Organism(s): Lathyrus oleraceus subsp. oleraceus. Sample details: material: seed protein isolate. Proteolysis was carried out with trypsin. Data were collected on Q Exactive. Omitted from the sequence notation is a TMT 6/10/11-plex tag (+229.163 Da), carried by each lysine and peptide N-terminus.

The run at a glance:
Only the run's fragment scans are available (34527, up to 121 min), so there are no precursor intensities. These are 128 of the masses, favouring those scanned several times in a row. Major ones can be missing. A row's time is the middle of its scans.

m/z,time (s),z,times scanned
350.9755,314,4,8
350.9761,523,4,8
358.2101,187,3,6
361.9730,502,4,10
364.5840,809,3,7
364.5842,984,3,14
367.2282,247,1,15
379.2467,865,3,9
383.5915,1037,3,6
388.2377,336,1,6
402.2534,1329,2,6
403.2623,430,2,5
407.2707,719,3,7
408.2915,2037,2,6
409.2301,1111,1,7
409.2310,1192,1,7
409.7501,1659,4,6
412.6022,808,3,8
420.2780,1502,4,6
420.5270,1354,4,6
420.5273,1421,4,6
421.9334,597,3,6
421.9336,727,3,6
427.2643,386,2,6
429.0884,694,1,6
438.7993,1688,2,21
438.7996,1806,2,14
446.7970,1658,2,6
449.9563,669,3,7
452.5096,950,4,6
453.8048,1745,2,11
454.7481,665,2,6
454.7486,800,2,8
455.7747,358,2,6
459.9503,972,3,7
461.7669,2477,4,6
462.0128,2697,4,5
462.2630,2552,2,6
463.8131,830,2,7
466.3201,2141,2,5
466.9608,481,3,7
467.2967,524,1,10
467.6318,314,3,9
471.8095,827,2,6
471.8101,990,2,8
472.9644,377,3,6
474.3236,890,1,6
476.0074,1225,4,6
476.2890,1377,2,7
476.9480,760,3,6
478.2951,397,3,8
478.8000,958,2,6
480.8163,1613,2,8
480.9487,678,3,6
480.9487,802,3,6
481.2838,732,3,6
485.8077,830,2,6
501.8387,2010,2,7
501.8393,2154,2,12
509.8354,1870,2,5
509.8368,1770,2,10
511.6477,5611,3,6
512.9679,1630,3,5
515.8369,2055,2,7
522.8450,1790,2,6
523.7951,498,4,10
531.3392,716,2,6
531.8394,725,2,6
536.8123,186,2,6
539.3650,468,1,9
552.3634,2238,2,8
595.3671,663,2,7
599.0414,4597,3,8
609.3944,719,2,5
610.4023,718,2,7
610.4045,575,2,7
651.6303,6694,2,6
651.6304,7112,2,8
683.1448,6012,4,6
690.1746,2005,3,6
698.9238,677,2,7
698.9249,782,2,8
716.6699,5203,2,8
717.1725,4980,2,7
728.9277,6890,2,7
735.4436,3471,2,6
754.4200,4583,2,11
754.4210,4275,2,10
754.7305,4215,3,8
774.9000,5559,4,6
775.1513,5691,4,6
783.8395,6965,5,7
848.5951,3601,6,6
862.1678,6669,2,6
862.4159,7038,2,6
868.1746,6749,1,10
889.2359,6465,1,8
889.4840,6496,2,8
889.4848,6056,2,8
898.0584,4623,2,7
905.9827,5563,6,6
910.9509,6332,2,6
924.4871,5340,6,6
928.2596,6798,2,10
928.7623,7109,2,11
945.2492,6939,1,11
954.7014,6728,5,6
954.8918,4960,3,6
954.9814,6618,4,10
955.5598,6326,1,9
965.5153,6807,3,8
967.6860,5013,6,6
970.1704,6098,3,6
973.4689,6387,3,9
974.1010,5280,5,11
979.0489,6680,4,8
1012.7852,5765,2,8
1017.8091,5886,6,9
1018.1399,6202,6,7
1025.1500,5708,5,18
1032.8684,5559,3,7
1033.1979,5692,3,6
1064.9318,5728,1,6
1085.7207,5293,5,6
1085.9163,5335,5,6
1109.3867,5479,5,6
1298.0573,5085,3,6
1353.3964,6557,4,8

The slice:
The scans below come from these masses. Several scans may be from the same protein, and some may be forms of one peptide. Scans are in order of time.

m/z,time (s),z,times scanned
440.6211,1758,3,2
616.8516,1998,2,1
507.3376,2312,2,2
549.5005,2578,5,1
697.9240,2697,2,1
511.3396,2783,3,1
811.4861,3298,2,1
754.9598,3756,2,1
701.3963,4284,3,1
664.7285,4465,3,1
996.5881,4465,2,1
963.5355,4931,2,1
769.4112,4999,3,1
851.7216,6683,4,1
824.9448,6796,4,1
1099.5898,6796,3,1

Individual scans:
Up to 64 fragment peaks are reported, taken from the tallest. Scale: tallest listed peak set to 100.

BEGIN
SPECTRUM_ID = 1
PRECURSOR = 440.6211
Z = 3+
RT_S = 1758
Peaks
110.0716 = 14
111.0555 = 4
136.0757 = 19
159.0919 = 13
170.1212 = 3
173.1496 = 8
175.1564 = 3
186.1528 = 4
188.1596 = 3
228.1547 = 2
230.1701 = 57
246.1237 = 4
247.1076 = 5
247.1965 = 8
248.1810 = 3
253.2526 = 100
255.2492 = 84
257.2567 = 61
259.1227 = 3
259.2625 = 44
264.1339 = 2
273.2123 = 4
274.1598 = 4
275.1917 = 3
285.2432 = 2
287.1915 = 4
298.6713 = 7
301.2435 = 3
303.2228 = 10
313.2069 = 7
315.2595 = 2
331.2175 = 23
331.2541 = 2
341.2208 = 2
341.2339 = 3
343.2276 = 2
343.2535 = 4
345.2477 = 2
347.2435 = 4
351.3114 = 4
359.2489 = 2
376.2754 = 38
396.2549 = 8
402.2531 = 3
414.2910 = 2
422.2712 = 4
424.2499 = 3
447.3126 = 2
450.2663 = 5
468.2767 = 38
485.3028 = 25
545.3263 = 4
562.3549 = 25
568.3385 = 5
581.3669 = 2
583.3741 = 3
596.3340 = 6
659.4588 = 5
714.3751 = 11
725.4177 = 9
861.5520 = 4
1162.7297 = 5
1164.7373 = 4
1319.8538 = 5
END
Marked peaks: nothing assigned
Call: unidentified

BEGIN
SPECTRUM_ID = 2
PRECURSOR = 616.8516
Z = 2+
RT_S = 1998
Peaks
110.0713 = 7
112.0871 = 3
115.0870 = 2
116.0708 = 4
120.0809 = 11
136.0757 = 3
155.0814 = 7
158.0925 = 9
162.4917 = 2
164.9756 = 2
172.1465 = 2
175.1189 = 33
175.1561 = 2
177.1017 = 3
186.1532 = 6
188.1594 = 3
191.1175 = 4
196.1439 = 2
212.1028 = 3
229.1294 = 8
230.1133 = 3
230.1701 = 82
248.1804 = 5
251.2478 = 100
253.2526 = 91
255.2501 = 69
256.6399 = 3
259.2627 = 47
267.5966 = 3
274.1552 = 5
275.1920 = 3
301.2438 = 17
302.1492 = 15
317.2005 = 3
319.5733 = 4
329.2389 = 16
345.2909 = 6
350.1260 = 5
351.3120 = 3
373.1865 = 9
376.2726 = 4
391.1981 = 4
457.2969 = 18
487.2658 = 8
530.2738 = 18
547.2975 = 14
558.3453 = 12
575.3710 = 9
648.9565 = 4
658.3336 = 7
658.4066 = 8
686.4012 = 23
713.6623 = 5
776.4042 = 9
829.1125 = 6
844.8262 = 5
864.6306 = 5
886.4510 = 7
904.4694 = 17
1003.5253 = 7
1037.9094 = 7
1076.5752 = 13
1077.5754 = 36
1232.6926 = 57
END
Marked peaks: 175.12 -> y1, 547.30 -> y5, 274.16 -> y5²⁺, 776.40 -> y7, 904.47 -> y8, 329.24 -> b1, 457.30 -> b2, 558.35 -> b3, 686.40 -> b4, 158.09 -> y1-NH3, 229.13 -> y2-NH3, 530.27 -> y5-NH3, 658.33 -> y6-NH3, 886.45 -> y8-H2O, 301.24 -> a1, 658.41 -> a4, 1232.69 -> precursor, 302.15 -> int PGF, 373.19 -> int PGFA, 112.09 -> imm. R-NH3, 120.08 -> imm. F, 230.17 -> tag ion
Call: VQTQPGFAR (prob. 98%)

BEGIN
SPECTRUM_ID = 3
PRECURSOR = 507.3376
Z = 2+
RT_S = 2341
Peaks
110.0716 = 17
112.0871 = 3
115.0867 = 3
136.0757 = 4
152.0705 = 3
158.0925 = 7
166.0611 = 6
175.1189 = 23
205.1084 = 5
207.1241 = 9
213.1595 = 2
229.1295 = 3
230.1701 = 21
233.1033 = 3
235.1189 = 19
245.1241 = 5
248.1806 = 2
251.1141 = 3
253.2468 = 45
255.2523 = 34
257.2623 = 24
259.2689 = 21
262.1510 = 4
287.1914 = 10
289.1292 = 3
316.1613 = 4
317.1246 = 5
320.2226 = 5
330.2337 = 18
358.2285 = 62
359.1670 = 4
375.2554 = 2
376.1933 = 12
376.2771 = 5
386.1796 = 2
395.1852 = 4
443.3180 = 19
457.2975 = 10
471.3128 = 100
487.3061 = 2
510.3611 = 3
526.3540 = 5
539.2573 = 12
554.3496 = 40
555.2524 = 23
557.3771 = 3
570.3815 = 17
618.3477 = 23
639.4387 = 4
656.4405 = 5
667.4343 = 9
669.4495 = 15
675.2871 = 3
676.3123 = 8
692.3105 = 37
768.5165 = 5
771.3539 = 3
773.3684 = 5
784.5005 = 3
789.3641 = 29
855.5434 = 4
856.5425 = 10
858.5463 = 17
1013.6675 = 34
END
Marked peaks: 175.12 -> y1, 557.38 -> y5, 656.44 -> y6, 358.23 -> b1, 457.30 -> b2, 570.38 -> b3, 669.45 -> b4, 768.52 -> b5, 158.09 -> y1-NH3, 229.13 -> y2-NH3, 330.23 -> a1, 1013.67 -> precursor, 112.09 -> imm. R-NH3, 230.17 -> tag ion
Call: QVLVVAR (prob. 98%)

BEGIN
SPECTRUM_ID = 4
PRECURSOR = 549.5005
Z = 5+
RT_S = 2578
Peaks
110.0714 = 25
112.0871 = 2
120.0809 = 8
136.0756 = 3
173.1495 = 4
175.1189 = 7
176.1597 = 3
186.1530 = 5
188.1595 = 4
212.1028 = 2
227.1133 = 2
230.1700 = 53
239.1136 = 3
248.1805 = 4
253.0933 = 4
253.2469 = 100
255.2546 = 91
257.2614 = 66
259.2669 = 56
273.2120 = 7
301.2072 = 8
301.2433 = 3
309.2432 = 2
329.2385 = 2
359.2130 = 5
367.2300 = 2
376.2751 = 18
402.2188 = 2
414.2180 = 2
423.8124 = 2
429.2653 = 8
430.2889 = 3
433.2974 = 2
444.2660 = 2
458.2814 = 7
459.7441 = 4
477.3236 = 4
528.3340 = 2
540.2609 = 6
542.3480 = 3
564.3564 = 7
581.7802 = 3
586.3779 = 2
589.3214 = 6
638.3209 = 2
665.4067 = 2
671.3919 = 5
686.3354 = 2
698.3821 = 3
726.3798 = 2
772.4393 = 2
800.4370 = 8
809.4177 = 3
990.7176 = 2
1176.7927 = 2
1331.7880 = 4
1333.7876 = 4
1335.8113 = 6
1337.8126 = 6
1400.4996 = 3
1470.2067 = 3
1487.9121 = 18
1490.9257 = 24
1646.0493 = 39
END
Marked peaks: 376.28 -> y1, 477.32 -> y2, 564.36 -> y3, 665.41 -> y4, 359.21 -> b1, 458.28 -> b2, 589.32 -> b3, 726.38 -> b4, 414.22 -> b5²⁺, 540.26 -> b7²⁺, 809.42 -> b5-H2O, 581.78 -> b8-H2O²⁺, 638.32 -> b9-H2O²⁺, 430.29 -> a2, 698.38 -> a4, 110.07 -> imm. H, 112.09 -> imm. R-NH3, 120.08 -> imm. F, 230.17 -> tag ion
Call: EVMHTHDTIFASRPNLTSTK (prob. 90%)

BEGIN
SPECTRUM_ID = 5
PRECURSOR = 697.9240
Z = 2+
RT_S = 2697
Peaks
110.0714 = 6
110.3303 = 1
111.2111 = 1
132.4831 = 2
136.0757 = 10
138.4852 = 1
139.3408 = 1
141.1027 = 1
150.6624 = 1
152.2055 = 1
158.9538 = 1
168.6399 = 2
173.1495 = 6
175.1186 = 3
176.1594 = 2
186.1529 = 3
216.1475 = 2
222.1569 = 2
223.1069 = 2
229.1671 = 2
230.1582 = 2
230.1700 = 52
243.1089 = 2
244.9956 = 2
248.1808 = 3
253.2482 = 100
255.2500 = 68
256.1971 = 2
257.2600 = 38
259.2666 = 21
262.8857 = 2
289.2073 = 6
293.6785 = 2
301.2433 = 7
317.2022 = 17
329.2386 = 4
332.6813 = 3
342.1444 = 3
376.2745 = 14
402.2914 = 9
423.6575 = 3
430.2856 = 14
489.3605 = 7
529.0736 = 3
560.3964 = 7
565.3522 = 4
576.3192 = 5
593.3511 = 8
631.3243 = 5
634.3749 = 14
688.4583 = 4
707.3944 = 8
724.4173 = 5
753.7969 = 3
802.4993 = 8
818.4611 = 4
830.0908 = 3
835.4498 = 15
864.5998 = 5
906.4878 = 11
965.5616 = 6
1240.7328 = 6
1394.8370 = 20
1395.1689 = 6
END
Marked peaks: 376.27 -> y1, 489.36 -> y2, 560.40 -> y3, 688.46 -> y4, 802.50 -> y5, 965.56 -> y6, 317.20 -> b1, 430.29 -> b2, 593.35 -> b3, 707.39 -> b4, 835.45 -> b5, 906.49 -> b6, 289.21 -> a1, 402.29 -> a2, 565.35 -> a3, 1394.84 -> precursor, 136.08 -> imm. Y, 230.17 -> tag ion
Call: SLYNQALK (prob. 99%)

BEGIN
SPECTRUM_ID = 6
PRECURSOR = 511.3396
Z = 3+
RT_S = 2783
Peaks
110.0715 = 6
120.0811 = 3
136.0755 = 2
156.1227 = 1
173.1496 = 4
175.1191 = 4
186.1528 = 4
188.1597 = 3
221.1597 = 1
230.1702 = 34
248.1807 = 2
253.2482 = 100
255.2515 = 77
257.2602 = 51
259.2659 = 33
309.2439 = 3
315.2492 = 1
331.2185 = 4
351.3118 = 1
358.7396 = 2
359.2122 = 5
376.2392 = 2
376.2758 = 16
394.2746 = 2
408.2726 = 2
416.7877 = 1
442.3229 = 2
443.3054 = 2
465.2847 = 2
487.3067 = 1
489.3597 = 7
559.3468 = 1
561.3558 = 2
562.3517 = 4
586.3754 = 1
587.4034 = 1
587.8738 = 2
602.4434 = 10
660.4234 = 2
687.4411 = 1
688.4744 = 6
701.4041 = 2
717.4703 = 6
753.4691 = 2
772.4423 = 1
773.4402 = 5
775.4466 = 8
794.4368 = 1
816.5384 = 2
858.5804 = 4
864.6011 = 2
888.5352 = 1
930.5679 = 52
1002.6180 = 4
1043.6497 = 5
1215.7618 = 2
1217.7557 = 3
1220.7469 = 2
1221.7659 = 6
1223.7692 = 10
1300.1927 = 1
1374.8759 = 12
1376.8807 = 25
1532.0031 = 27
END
Marked peaks: 376.28 -> y1, 489.36 -> y2, 602.44 -> y3, 717.47 -> y4, 816.54 -> y5, 587.40 -> y6²⁺, 359.21 -> b1, 358.74 -> b2²⁺, 408.27 -> b3²⁺, 930.57 -> b4, 1043.65 -> b5, 331.22 -> a1, 688.47 -> a2, 1532.00 -> precursor, 230.17 -> tag ion
Call: EKVDLLK (prob. 99%)

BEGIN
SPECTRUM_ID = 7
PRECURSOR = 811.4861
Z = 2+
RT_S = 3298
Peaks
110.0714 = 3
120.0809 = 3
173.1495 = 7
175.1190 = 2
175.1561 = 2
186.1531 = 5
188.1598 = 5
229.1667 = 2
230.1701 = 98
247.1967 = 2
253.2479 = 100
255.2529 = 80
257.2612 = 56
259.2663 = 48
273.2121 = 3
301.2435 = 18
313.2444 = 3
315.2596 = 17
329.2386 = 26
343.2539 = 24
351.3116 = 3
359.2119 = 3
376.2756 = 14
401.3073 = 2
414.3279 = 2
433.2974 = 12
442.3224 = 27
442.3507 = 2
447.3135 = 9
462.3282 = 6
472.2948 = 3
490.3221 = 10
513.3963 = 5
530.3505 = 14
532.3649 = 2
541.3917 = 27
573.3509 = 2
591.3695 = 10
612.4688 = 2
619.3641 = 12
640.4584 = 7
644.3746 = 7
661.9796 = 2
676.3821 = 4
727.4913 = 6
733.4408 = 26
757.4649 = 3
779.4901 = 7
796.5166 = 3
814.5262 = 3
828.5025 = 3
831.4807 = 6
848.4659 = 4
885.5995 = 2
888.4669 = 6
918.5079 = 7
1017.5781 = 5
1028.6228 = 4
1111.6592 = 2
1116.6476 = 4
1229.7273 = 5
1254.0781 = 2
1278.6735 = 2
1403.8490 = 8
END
Marked peaks: 376.28 -> y1, 447.31 -> y2, 329.24 -> b1, 442.32 -> b2, 541.39 -> b3, 640.46 -> b4, 727.49 -> b5, 814.53 -> b6, 1028.62 -> b8, 530.35 -> y3-CH4SO, 831.48 -> y6-CH4SO, 918.51 -> y7-CH4SO, 1017.58 -> y8-CH4SO, 1116.65 -> y9-CH4SO, 1229.73 -> y10-CH4SO, 796.52 -> b6-H2O, 1111.66 -> b9-CH4SO, 301.24 -> a1, 414.33 -> a2, 513.40 -> a3, 612.47 -> a4, 230.17 -> tag ion
Call: VLVVSSVDM[Oxidation]AK (prob. 99%)

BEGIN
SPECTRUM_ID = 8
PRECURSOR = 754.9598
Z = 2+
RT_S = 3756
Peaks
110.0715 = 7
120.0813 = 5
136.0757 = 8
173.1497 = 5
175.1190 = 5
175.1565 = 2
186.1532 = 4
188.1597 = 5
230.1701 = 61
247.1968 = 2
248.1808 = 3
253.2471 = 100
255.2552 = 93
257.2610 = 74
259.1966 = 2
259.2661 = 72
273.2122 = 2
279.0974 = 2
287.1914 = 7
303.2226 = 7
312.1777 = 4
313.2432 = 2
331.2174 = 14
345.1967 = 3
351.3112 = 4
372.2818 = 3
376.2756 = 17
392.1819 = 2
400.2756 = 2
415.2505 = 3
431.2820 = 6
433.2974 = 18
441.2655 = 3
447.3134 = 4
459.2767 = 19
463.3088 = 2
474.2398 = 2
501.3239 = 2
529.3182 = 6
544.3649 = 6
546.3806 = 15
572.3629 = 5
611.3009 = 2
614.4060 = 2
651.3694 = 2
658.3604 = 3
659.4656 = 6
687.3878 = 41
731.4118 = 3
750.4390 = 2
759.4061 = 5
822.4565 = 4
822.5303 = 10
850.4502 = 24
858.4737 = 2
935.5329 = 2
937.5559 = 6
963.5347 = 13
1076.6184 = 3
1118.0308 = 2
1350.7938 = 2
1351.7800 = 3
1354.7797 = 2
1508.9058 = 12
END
Marked peaks: 376.28 -> y1, 433.30 -> y2, 546.38 -> y3, 659.47 -> y4, 822.53 -> y5, 937.56 -> y6, 331.22 -> b1, 459.28 -> b2, 572.36 -> b3, 687.39 -> b4, 850.45 -> b5, 963.53 -> b6, 1076.62 -> b7, 441.27 -> b2-H2O, 303.22 -> a1, 431.28 -> a2, 544.36 -> a3, 822.46 -> a5, 1508.91 -> precursor, 392.18 -> int IDY, 136.08 -> imm. Y, 230.17 -> tag ion
Call: TQIDYILGK (prob. 99%)

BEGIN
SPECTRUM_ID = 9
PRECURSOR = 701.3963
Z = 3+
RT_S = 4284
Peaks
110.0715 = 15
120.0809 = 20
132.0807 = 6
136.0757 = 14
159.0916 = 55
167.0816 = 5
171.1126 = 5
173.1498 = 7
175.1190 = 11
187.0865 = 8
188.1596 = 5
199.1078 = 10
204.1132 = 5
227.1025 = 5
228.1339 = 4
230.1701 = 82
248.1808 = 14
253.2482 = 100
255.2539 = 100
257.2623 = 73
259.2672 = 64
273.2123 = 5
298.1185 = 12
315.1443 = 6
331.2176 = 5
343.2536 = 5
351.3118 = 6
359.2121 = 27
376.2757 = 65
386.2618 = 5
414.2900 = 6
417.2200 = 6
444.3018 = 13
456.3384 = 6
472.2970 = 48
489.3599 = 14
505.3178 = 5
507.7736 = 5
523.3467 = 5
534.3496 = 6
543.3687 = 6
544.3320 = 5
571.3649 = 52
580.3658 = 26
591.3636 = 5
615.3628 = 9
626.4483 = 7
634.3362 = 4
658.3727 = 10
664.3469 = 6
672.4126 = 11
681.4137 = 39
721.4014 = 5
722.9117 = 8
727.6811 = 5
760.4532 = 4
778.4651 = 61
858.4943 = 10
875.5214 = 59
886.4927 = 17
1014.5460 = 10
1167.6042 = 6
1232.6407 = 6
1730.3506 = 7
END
Marked peaks: 376.28 -> y1, 523.35 -> y2, 580.37 -> y3, 681.41 -> y4, 778.47 -> y5, 875.52 -> y6, 359.21 -> b1, 472.30 -> b2, 571.36 -> b3, 886.49 -> b5, 1014.55 -> b6, 760.45 -> y5-H2O, 858.49 -> y6-NH3, 331.22 -> a1, 444.30 -> a2, 543.37 -> a3, 171.11 -> int PT-CO, 199.11 -> int PT, 228.13 -> int QV, 315.14 -> int WQ, 120.08 -> imm. F, 159.09 -> imm. W, 230.17 -> tag ion
Call: ELVEWQVNPPTGFK (prob. 99%)

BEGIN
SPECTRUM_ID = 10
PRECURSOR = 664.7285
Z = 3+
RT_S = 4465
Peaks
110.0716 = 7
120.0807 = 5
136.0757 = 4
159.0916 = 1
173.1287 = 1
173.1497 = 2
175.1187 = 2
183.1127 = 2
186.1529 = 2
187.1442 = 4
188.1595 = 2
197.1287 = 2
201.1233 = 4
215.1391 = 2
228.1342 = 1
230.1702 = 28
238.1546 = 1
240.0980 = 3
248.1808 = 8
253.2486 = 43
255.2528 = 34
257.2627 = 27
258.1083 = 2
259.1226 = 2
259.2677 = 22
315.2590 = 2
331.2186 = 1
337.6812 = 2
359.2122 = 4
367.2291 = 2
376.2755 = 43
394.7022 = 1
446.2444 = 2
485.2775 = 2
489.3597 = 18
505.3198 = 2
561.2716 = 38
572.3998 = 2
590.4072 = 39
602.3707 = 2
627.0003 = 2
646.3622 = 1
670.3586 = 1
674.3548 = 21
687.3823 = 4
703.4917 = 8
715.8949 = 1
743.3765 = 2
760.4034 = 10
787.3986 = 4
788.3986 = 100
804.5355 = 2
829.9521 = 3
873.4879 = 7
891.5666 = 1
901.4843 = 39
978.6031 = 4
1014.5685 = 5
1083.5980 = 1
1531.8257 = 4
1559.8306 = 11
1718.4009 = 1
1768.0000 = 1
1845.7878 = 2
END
Marked peaks: 376.28 -> y1, 489.36 -> y2, 590.41 -> y3, 703.49 -> y4, 804.54 -> y5, 891.57 -> y6, 978.60 -> y7, 359.21 -> b1, 446.24 -> b2, 561.27 -> b3, 674.35 -> b4, 788.40 -> b5, 901.48 -> b6, 1014.57 -> b7, 572.40 -> y3-H2O, 1083.60 -> b8-H2O, 331.22 -> a1, 646.36 -> a4, 760.40 -> a5, 873.49 -> a6, 173.13 -> int IS-CO, 183.11 -> int IS-H2O, 187.14 -> int TI-CO, 197.13 -> int TI-H2O, 201.12 -> int IS, 215.14 -> int TI, 228.13 -> int LN, 230.17 -> tag ion
Call: ESDLNIISSTITLK (prob. 99%)

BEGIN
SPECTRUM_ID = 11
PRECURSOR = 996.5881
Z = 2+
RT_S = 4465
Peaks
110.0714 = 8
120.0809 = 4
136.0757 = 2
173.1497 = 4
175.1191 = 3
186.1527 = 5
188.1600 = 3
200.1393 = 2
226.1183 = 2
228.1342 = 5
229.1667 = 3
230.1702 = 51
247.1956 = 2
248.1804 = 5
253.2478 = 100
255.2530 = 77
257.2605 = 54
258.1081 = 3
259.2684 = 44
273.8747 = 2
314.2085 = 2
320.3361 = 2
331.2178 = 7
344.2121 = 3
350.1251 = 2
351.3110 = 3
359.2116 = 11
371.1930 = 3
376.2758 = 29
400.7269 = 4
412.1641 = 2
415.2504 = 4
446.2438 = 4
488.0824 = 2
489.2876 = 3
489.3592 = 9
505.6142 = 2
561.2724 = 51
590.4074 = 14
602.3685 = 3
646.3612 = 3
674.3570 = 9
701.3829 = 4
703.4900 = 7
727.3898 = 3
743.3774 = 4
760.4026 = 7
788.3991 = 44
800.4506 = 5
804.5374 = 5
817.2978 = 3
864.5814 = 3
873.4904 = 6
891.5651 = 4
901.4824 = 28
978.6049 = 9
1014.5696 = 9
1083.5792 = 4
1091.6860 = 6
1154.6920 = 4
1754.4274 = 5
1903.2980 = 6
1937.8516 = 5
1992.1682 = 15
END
The same neutral mass as scan 10, at another charge and at about the same time. The peaks in common include scan 10's b7, y1, y2, y3, y4, y5, y6 and y7.
Marked peaks: 376.28 -> y1, 489.36 -> y2, 590.41 -> y3, 703.49 -> y4, 804.54 -> y5, 891.57 -> y6, 978.60 -> y7, 1091.69 -> y8, 359.21 -> b1, 446.24 -> b2, 561.27 -> b3, 674.36 -> b4, 788.40 -> b5, 901.48 -> b6, 1014.57 -> b7, 1083.58 -> b8-H2O, 331.22 -> a1, 646.36 -> a4, 760.40 -> a5, 873.49 -> a6, 1992.17 -> precursor, 314.21 -> int IIS, 230.17 -> tag ion
Call: ESDLNIISSTITLK (prob. 99%)

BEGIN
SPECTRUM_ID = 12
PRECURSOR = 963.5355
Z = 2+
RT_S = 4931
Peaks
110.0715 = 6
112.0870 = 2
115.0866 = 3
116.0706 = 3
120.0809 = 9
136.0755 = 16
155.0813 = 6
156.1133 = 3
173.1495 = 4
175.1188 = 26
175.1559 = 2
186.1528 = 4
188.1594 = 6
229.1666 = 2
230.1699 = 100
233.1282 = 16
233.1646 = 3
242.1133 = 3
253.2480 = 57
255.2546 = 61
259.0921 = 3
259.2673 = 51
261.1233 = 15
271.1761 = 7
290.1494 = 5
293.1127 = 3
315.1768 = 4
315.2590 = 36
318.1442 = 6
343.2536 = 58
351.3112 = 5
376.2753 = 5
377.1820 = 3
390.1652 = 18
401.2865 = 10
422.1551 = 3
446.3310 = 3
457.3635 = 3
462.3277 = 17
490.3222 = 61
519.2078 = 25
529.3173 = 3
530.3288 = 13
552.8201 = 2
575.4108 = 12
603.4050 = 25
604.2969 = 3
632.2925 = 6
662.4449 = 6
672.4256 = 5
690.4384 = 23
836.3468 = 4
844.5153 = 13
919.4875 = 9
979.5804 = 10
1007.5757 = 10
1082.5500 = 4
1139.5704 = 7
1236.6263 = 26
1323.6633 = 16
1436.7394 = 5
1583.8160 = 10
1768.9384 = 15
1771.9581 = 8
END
Marked peaks: 175.12 -> y1, 401.29 -> y3, 530.33 -> y4, 919.49 -> y7, 1082.55 -> y8, 1139.57 -> y9, 1236.63 -> y10, 1323.66 -> y11, 1436.74 -> y12, 1583.82 -> y13, 343.25 -> b1, 490.32 -> b2, 603.41 -> b3, 690.44 -> b4, 844.52 -> b6, 1007.58 -> b7, 271.18 -> y2-NH3, 672.43 -> b4-H2O, 315.26 -> a1, 462.33 -> a2, 575.41 -> a3, 662.44 -> a4, 979.58 -> a7, 155.08 -> int PG, 233.13 -> int YP-CO, 242.11 -> int SPG, 259.09 -> int EE, 261.12 -> int YP, 293.11 -> int YE, 318.14 -> int PGY, 390.17 -> int PYE, 422.16 -> int YEE, 519.21 -> int PYEE, 632.29 -> int PYEEI, 112.09 -> imm. R-NH3, 120.08 -> imm. F, 136.08 -> imm. Y, 230.17 -> tag ion
Call: LFLSPGYPYEEILR (prob. 99%)

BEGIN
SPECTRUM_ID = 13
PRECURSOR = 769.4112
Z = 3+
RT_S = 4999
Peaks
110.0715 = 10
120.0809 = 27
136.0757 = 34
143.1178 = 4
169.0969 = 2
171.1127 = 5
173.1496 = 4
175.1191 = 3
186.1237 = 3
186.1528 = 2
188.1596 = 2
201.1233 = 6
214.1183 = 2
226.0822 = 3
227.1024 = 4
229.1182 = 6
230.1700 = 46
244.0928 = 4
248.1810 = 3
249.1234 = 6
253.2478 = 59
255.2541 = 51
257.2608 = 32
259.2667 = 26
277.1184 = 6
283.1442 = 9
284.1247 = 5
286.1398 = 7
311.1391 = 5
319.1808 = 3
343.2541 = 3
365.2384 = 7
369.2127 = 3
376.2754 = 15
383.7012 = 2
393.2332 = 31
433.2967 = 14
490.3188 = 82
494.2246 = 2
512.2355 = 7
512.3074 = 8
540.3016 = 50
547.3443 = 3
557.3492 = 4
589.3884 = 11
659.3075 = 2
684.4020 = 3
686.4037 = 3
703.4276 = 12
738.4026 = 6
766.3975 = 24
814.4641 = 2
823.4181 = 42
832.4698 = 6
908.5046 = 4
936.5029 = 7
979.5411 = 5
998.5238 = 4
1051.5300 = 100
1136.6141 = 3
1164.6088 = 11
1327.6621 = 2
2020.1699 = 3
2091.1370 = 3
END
Marked peaks: 376.28 -> y1, 433.30 -> y2, 490.32 -> y3, 589.39 -> y4, 703.43 -> y5, 832.47 -> y6, 979.54 -> y7, 393.23 -> b1, 540.30 -> b2, 766.40 -> b4, 823.42 -> b5, 936.50 -> b6, 1051.53 -> b7, 1164.61 -> b8, 686.40 -> y5-NH3, 814.46 -> y6-H2O, 365.24 -> a1, 512.31 -> a2, 738.40 -> a4, 908.50 -> a6, 1136.61 -> a8, 143.12 -> int GI-CO, 171.11 -> int GI, 186.12 -> int NV-CO, 201.12 -> int ID-CO, 214.12 -> int NV, 226.08 -> int EN-H2O, 227.10 -> int PE, 229.12 -> int ID, 244.09 -> int EN, 249.12 -> int FE-CO, 277.12 -> int FE, 283.14 -> int YF-CO, 284.12 -> int PEG, 286.14 -> int GID, 311.14 -> int YF, 512.24 -> int PEGID, 120.08 -> imm. F, 136.08 -> imm. Y, 230.17 -> tag ion
Call: YFPEGIDIYFENVGGK (prob. 99%)

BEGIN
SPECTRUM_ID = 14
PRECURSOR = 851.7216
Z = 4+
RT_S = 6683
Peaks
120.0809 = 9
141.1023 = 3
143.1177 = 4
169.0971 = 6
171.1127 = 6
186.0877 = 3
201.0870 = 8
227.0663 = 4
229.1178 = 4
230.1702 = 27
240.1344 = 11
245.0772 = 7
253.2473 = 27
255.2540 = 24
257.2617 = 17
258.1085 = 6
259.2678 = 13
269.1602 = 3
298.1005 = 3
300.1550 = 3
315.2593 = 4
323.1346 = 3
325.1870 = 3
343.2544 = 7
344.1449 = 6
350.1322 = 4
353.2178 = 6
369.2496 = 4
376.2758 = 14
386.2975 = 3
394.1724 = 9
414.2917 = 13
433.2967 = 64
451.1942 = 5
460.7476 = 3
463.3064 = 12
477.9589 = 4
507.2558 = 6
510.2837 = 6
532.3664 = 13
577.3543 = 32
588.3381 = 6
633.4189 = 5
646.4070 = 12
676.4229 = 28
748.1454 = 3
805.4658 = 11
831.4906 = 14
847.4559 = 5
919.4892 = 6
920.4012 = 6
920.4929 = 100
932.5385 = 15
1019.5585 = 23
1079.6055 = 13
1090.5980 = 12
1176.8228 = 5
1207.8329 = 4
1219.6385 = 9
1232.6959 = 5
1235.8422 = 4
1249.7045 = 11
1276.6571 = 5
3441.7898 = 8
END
Marked peaks: 376.28 -> y1, 433.30 -> y2, 532.37 -> y3, 646.41 -> y4, 831.49 -> y6, 932.54 -> y7, 1079.61 -> y8, 1249.70 -> y10, 343.25 -> b1, 414.29 -> b2, 577.35 -> b3, 676.42 -> b4, 805.47 -> b5, 920.49 -> b6, 1019.56 -> b7, 1090.60 -> b8, 1219.64 -> b9, 1276.66 -> b10, 588.34 -> y9-NH3²⁺, 315.26 -> a1, 386.30 -> a2, 847.46 -> precursor-NH3⁴⁺, 141.10 -> int PA-CO, 143.12 -> int VA-CO, 169.10 -> int PA, 171.11 -> int VA, 186.09 -> int GQ, 201.09 -> int AE, 227.07 -> int ED-H2O, 229.12 -> int VE, 240.13 -> int PAA, 245.08 -> int ED, 258.11 -> int AEG, 300.16 -> int VAE, 344.14 -> int VED, 353.22 -> int PAAL, 369.25 -> int AALI, 120.08 -> imm. F, 230.17 -> tag ion
Call: IAYVEDVAEGLENGPAALIGLFTGQNVGK (prob. 99%)

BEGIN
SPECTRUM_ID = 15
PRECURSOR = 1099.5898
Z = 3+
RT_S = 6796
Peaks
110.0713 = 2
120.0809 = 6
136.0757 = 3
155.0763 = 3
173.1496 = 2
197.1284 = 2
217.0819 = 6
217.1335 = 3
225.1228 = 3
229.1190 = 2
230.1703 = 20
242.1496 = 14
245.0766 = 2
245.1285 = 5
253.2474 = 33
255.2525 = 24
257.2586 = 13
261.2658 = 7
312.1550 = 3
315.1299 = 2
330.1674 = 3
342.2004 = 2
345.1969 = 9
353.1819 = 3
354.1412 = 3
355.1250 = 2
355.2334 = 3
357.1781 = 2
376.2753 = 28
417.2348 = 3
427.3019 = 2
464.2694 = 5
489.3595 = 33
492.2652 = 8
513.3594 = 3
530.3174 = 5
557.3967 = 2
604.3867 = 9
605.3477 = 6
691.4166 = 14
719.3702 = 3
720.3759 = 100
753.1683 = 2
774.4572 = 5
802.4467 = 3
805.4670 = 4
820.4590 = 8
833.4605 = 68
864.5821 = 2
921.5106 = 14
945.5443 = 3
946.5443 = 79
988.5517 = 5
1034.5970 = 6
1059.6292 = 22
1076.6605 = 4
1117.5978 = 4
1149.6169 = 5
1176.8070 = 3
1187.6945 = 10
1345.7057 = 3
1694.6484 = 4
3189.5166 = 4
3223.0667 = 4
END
Marked peaks: 376.28 -> y1, 489.36 -> y2, 604.39 -> y3, 691.42 -> y4, 820.46 -> y5, 921.51 -> y6, 1034.60 -> y7, 1149.62 -> y8, 345.20 -> b1, 492.27 -> b2, 605.35 -> b3, 720.38 -> b4, 833.46 -> b5, 946.54 -> b6, 1059.63 -> b7, 1187.69 -> b8, 802.45 -> y5-H2O, 464.27 -> a2, 805.47 -> a5, 217.08 -> int SE, 229.12 -> int LD, 242.15 -> int LQ, 312.16 -> int LSE-H2O, 315.13 -> int QAD, 330.17 -> int LSE, 342.20 -> int LDI, 355.23 -> int LLQ, 357.18 -> int ADGL, 120.08 -> imm. F, 230.17 -> tag ion
Call: DFLDILLQLQADGLSEFDLTESDLK (prob. 99%)

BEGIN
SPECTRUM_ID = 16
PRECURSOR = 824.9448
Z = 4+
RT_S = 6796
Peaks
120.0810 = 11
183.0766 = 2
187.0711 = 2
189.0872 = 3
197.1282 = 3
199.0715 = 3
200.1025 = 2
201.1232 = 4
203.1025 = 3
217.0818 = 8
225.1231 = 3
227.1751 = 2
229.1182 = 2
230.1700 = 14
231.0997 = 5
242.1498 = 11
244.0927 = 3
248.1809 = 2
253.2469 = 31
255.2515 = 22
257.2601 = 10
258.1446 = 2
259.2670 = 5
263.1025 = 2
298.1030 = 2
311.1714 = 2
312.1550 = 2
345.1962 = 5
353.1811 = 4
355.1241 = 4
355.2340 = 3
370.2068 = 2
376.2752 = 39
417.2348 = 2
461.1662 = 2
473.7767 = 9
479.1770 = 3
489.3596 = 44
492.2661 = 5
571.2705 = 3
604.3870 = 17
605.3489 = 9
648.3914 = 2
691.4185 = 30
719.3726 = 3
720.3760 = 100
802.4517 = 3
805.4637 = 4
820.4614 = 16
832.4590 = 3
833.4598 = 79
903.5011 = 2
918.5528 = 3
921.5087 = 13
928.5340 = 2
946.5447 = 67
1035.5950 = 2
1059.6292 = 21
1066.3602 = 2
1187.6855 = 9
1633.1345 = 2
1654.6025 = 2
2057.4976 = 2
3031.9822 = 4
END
Same neutral mass as scan 15, in a different charge state and at about the same time. The peaks in common include that scan's b7, b8, y1, y2, y3, y4, y5 and y6.
Marked peaks: 376.28 -> y1, 489.36 -> y2, 604.39 -> y3, 691.42 -> y4, 820.46 -> y5, 921.51 -> y6, 345.20 -> b1, 492.27 -> b2, 605.35 -> b3, 720.38 -> b4, 833.46 -> b5, 946.54 -> b6, 1059.63 -> b7, 1187.69 -> b8, 802.45 -> y5-H2O, 903.50 -> y6-H2O, 928.53 -> b6-H2O, 805.46 -> a5, 918.55 -> a6, 187.07 -> int AD, 189.09 -> int SE-CO, 199.07 -> int SE-H2O, 200.10 -> int QA, 201.12 -> int LS, 203.10 -> int TE-CO, 217.08 -> int SE, 227.18 -> int IL, 229.12 -> int LD, 231.10 -> int TE, 242.15 -> int LQ, 244.09 -> int ADG, 258.14 -> int GLS, 263.10 -> int FD, 355.23 -> int LLQ, 370.21 -> int QLQ, 479.18 -> int SEFD, 120.08 -> imm. F, 230.17 -> tag ion
Call: DFLDILLQLQADGLSEFDLTESDLK (prob. 99%)

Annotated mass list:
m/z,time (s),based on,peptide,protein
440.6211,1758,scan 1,unlabelled,-
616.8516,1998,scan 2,VQTQPGFAR,Mitochondrial phosphate carrier protein 3 (A0A9D5AZK3)
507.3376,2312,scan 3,QVLVVAR,Enoyl reductase (ER) domain-containing protein (A0A9D4XLA9)
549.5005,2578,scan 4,EVMHTHDTIFASRPNLTSTK,Cytochrome P450 71A1 (A0A9D4WSV0)
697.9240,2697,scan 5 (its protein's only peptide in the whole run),SLYNQALK,Proteasome activator subunit 4 (A0A9D4WVV0) (rests on one peptide)
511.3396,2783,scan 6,EKVDLLK,Enoyl reductase (ER) domain-containing protein (A0A9D4XLA9)
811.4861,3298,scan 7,VLVVSSVDM[Oxidation]AK,Cytochrome P450 71A1 (A0A9D4WSV0)
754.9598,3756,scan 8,TQIDYILGK,Endoglucanase (A0A9D5GZR1)
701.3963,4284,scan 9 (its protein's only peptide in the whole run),ELVEWQVNPPTGFK,E2 ubiquitin-conjugating enzyme (A0A9D4YI93) (rests on one peptide)
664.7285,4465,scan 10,ESDLNIISSTITLK,Enoyl reductase (ER) domain-containing protein (A0A9D4XLA9)
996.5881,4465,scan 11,ESDLNIISSTITLK,Enoyl reductase (ER) domain-containing protein (A0A9D4XLA9)
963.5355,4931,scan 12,LFLSPGYPYEEILR,Endoglucanase (A0A9D5GZR1)
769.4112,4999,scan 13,YFPEGIDIYFENVGGK,Enoyl reductase (ER) domain-containing protein (A0A9D4XLA9)
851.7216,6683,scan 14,IAYVEDVAEGLENGPAALIGLFTGQNVGK,a variant or close relative of Enoyl reductase (ER) domain-containing protein (A0A9D4XLA9)
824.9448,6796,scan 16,DFLDILLQLQADGLSEFDLTESDLK,Cytochrome P450 71A1 (A0A9D4WSV0)
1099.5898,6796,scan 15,DFLDILLQLQADGLSEFDLTESDLK,Cytochrome P450 71A1 (A0A9D4WSV0)

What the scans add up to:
- Scans 3, 6, 10, 11, 13 and 14: 5 peptides of Enoyl reductase (ER) domain-containing protein (KIW84_046206, A0A9D4XLA9) or of its close relatives.
- Scans 4, 7, 15 and 16: 3 peptides of Cytochrome P450 71A1 (KIW84_053466, A0A9D4WSV0). These scans cover residues 15-45 and 206-230 of its 442 residues.
- Scans 8 and 12: 2 peptides of Endoglucanase (KIW84_014684, A0A9D5GZR1). These scans cover residues 392-405 and 486-494 of its 620 residues.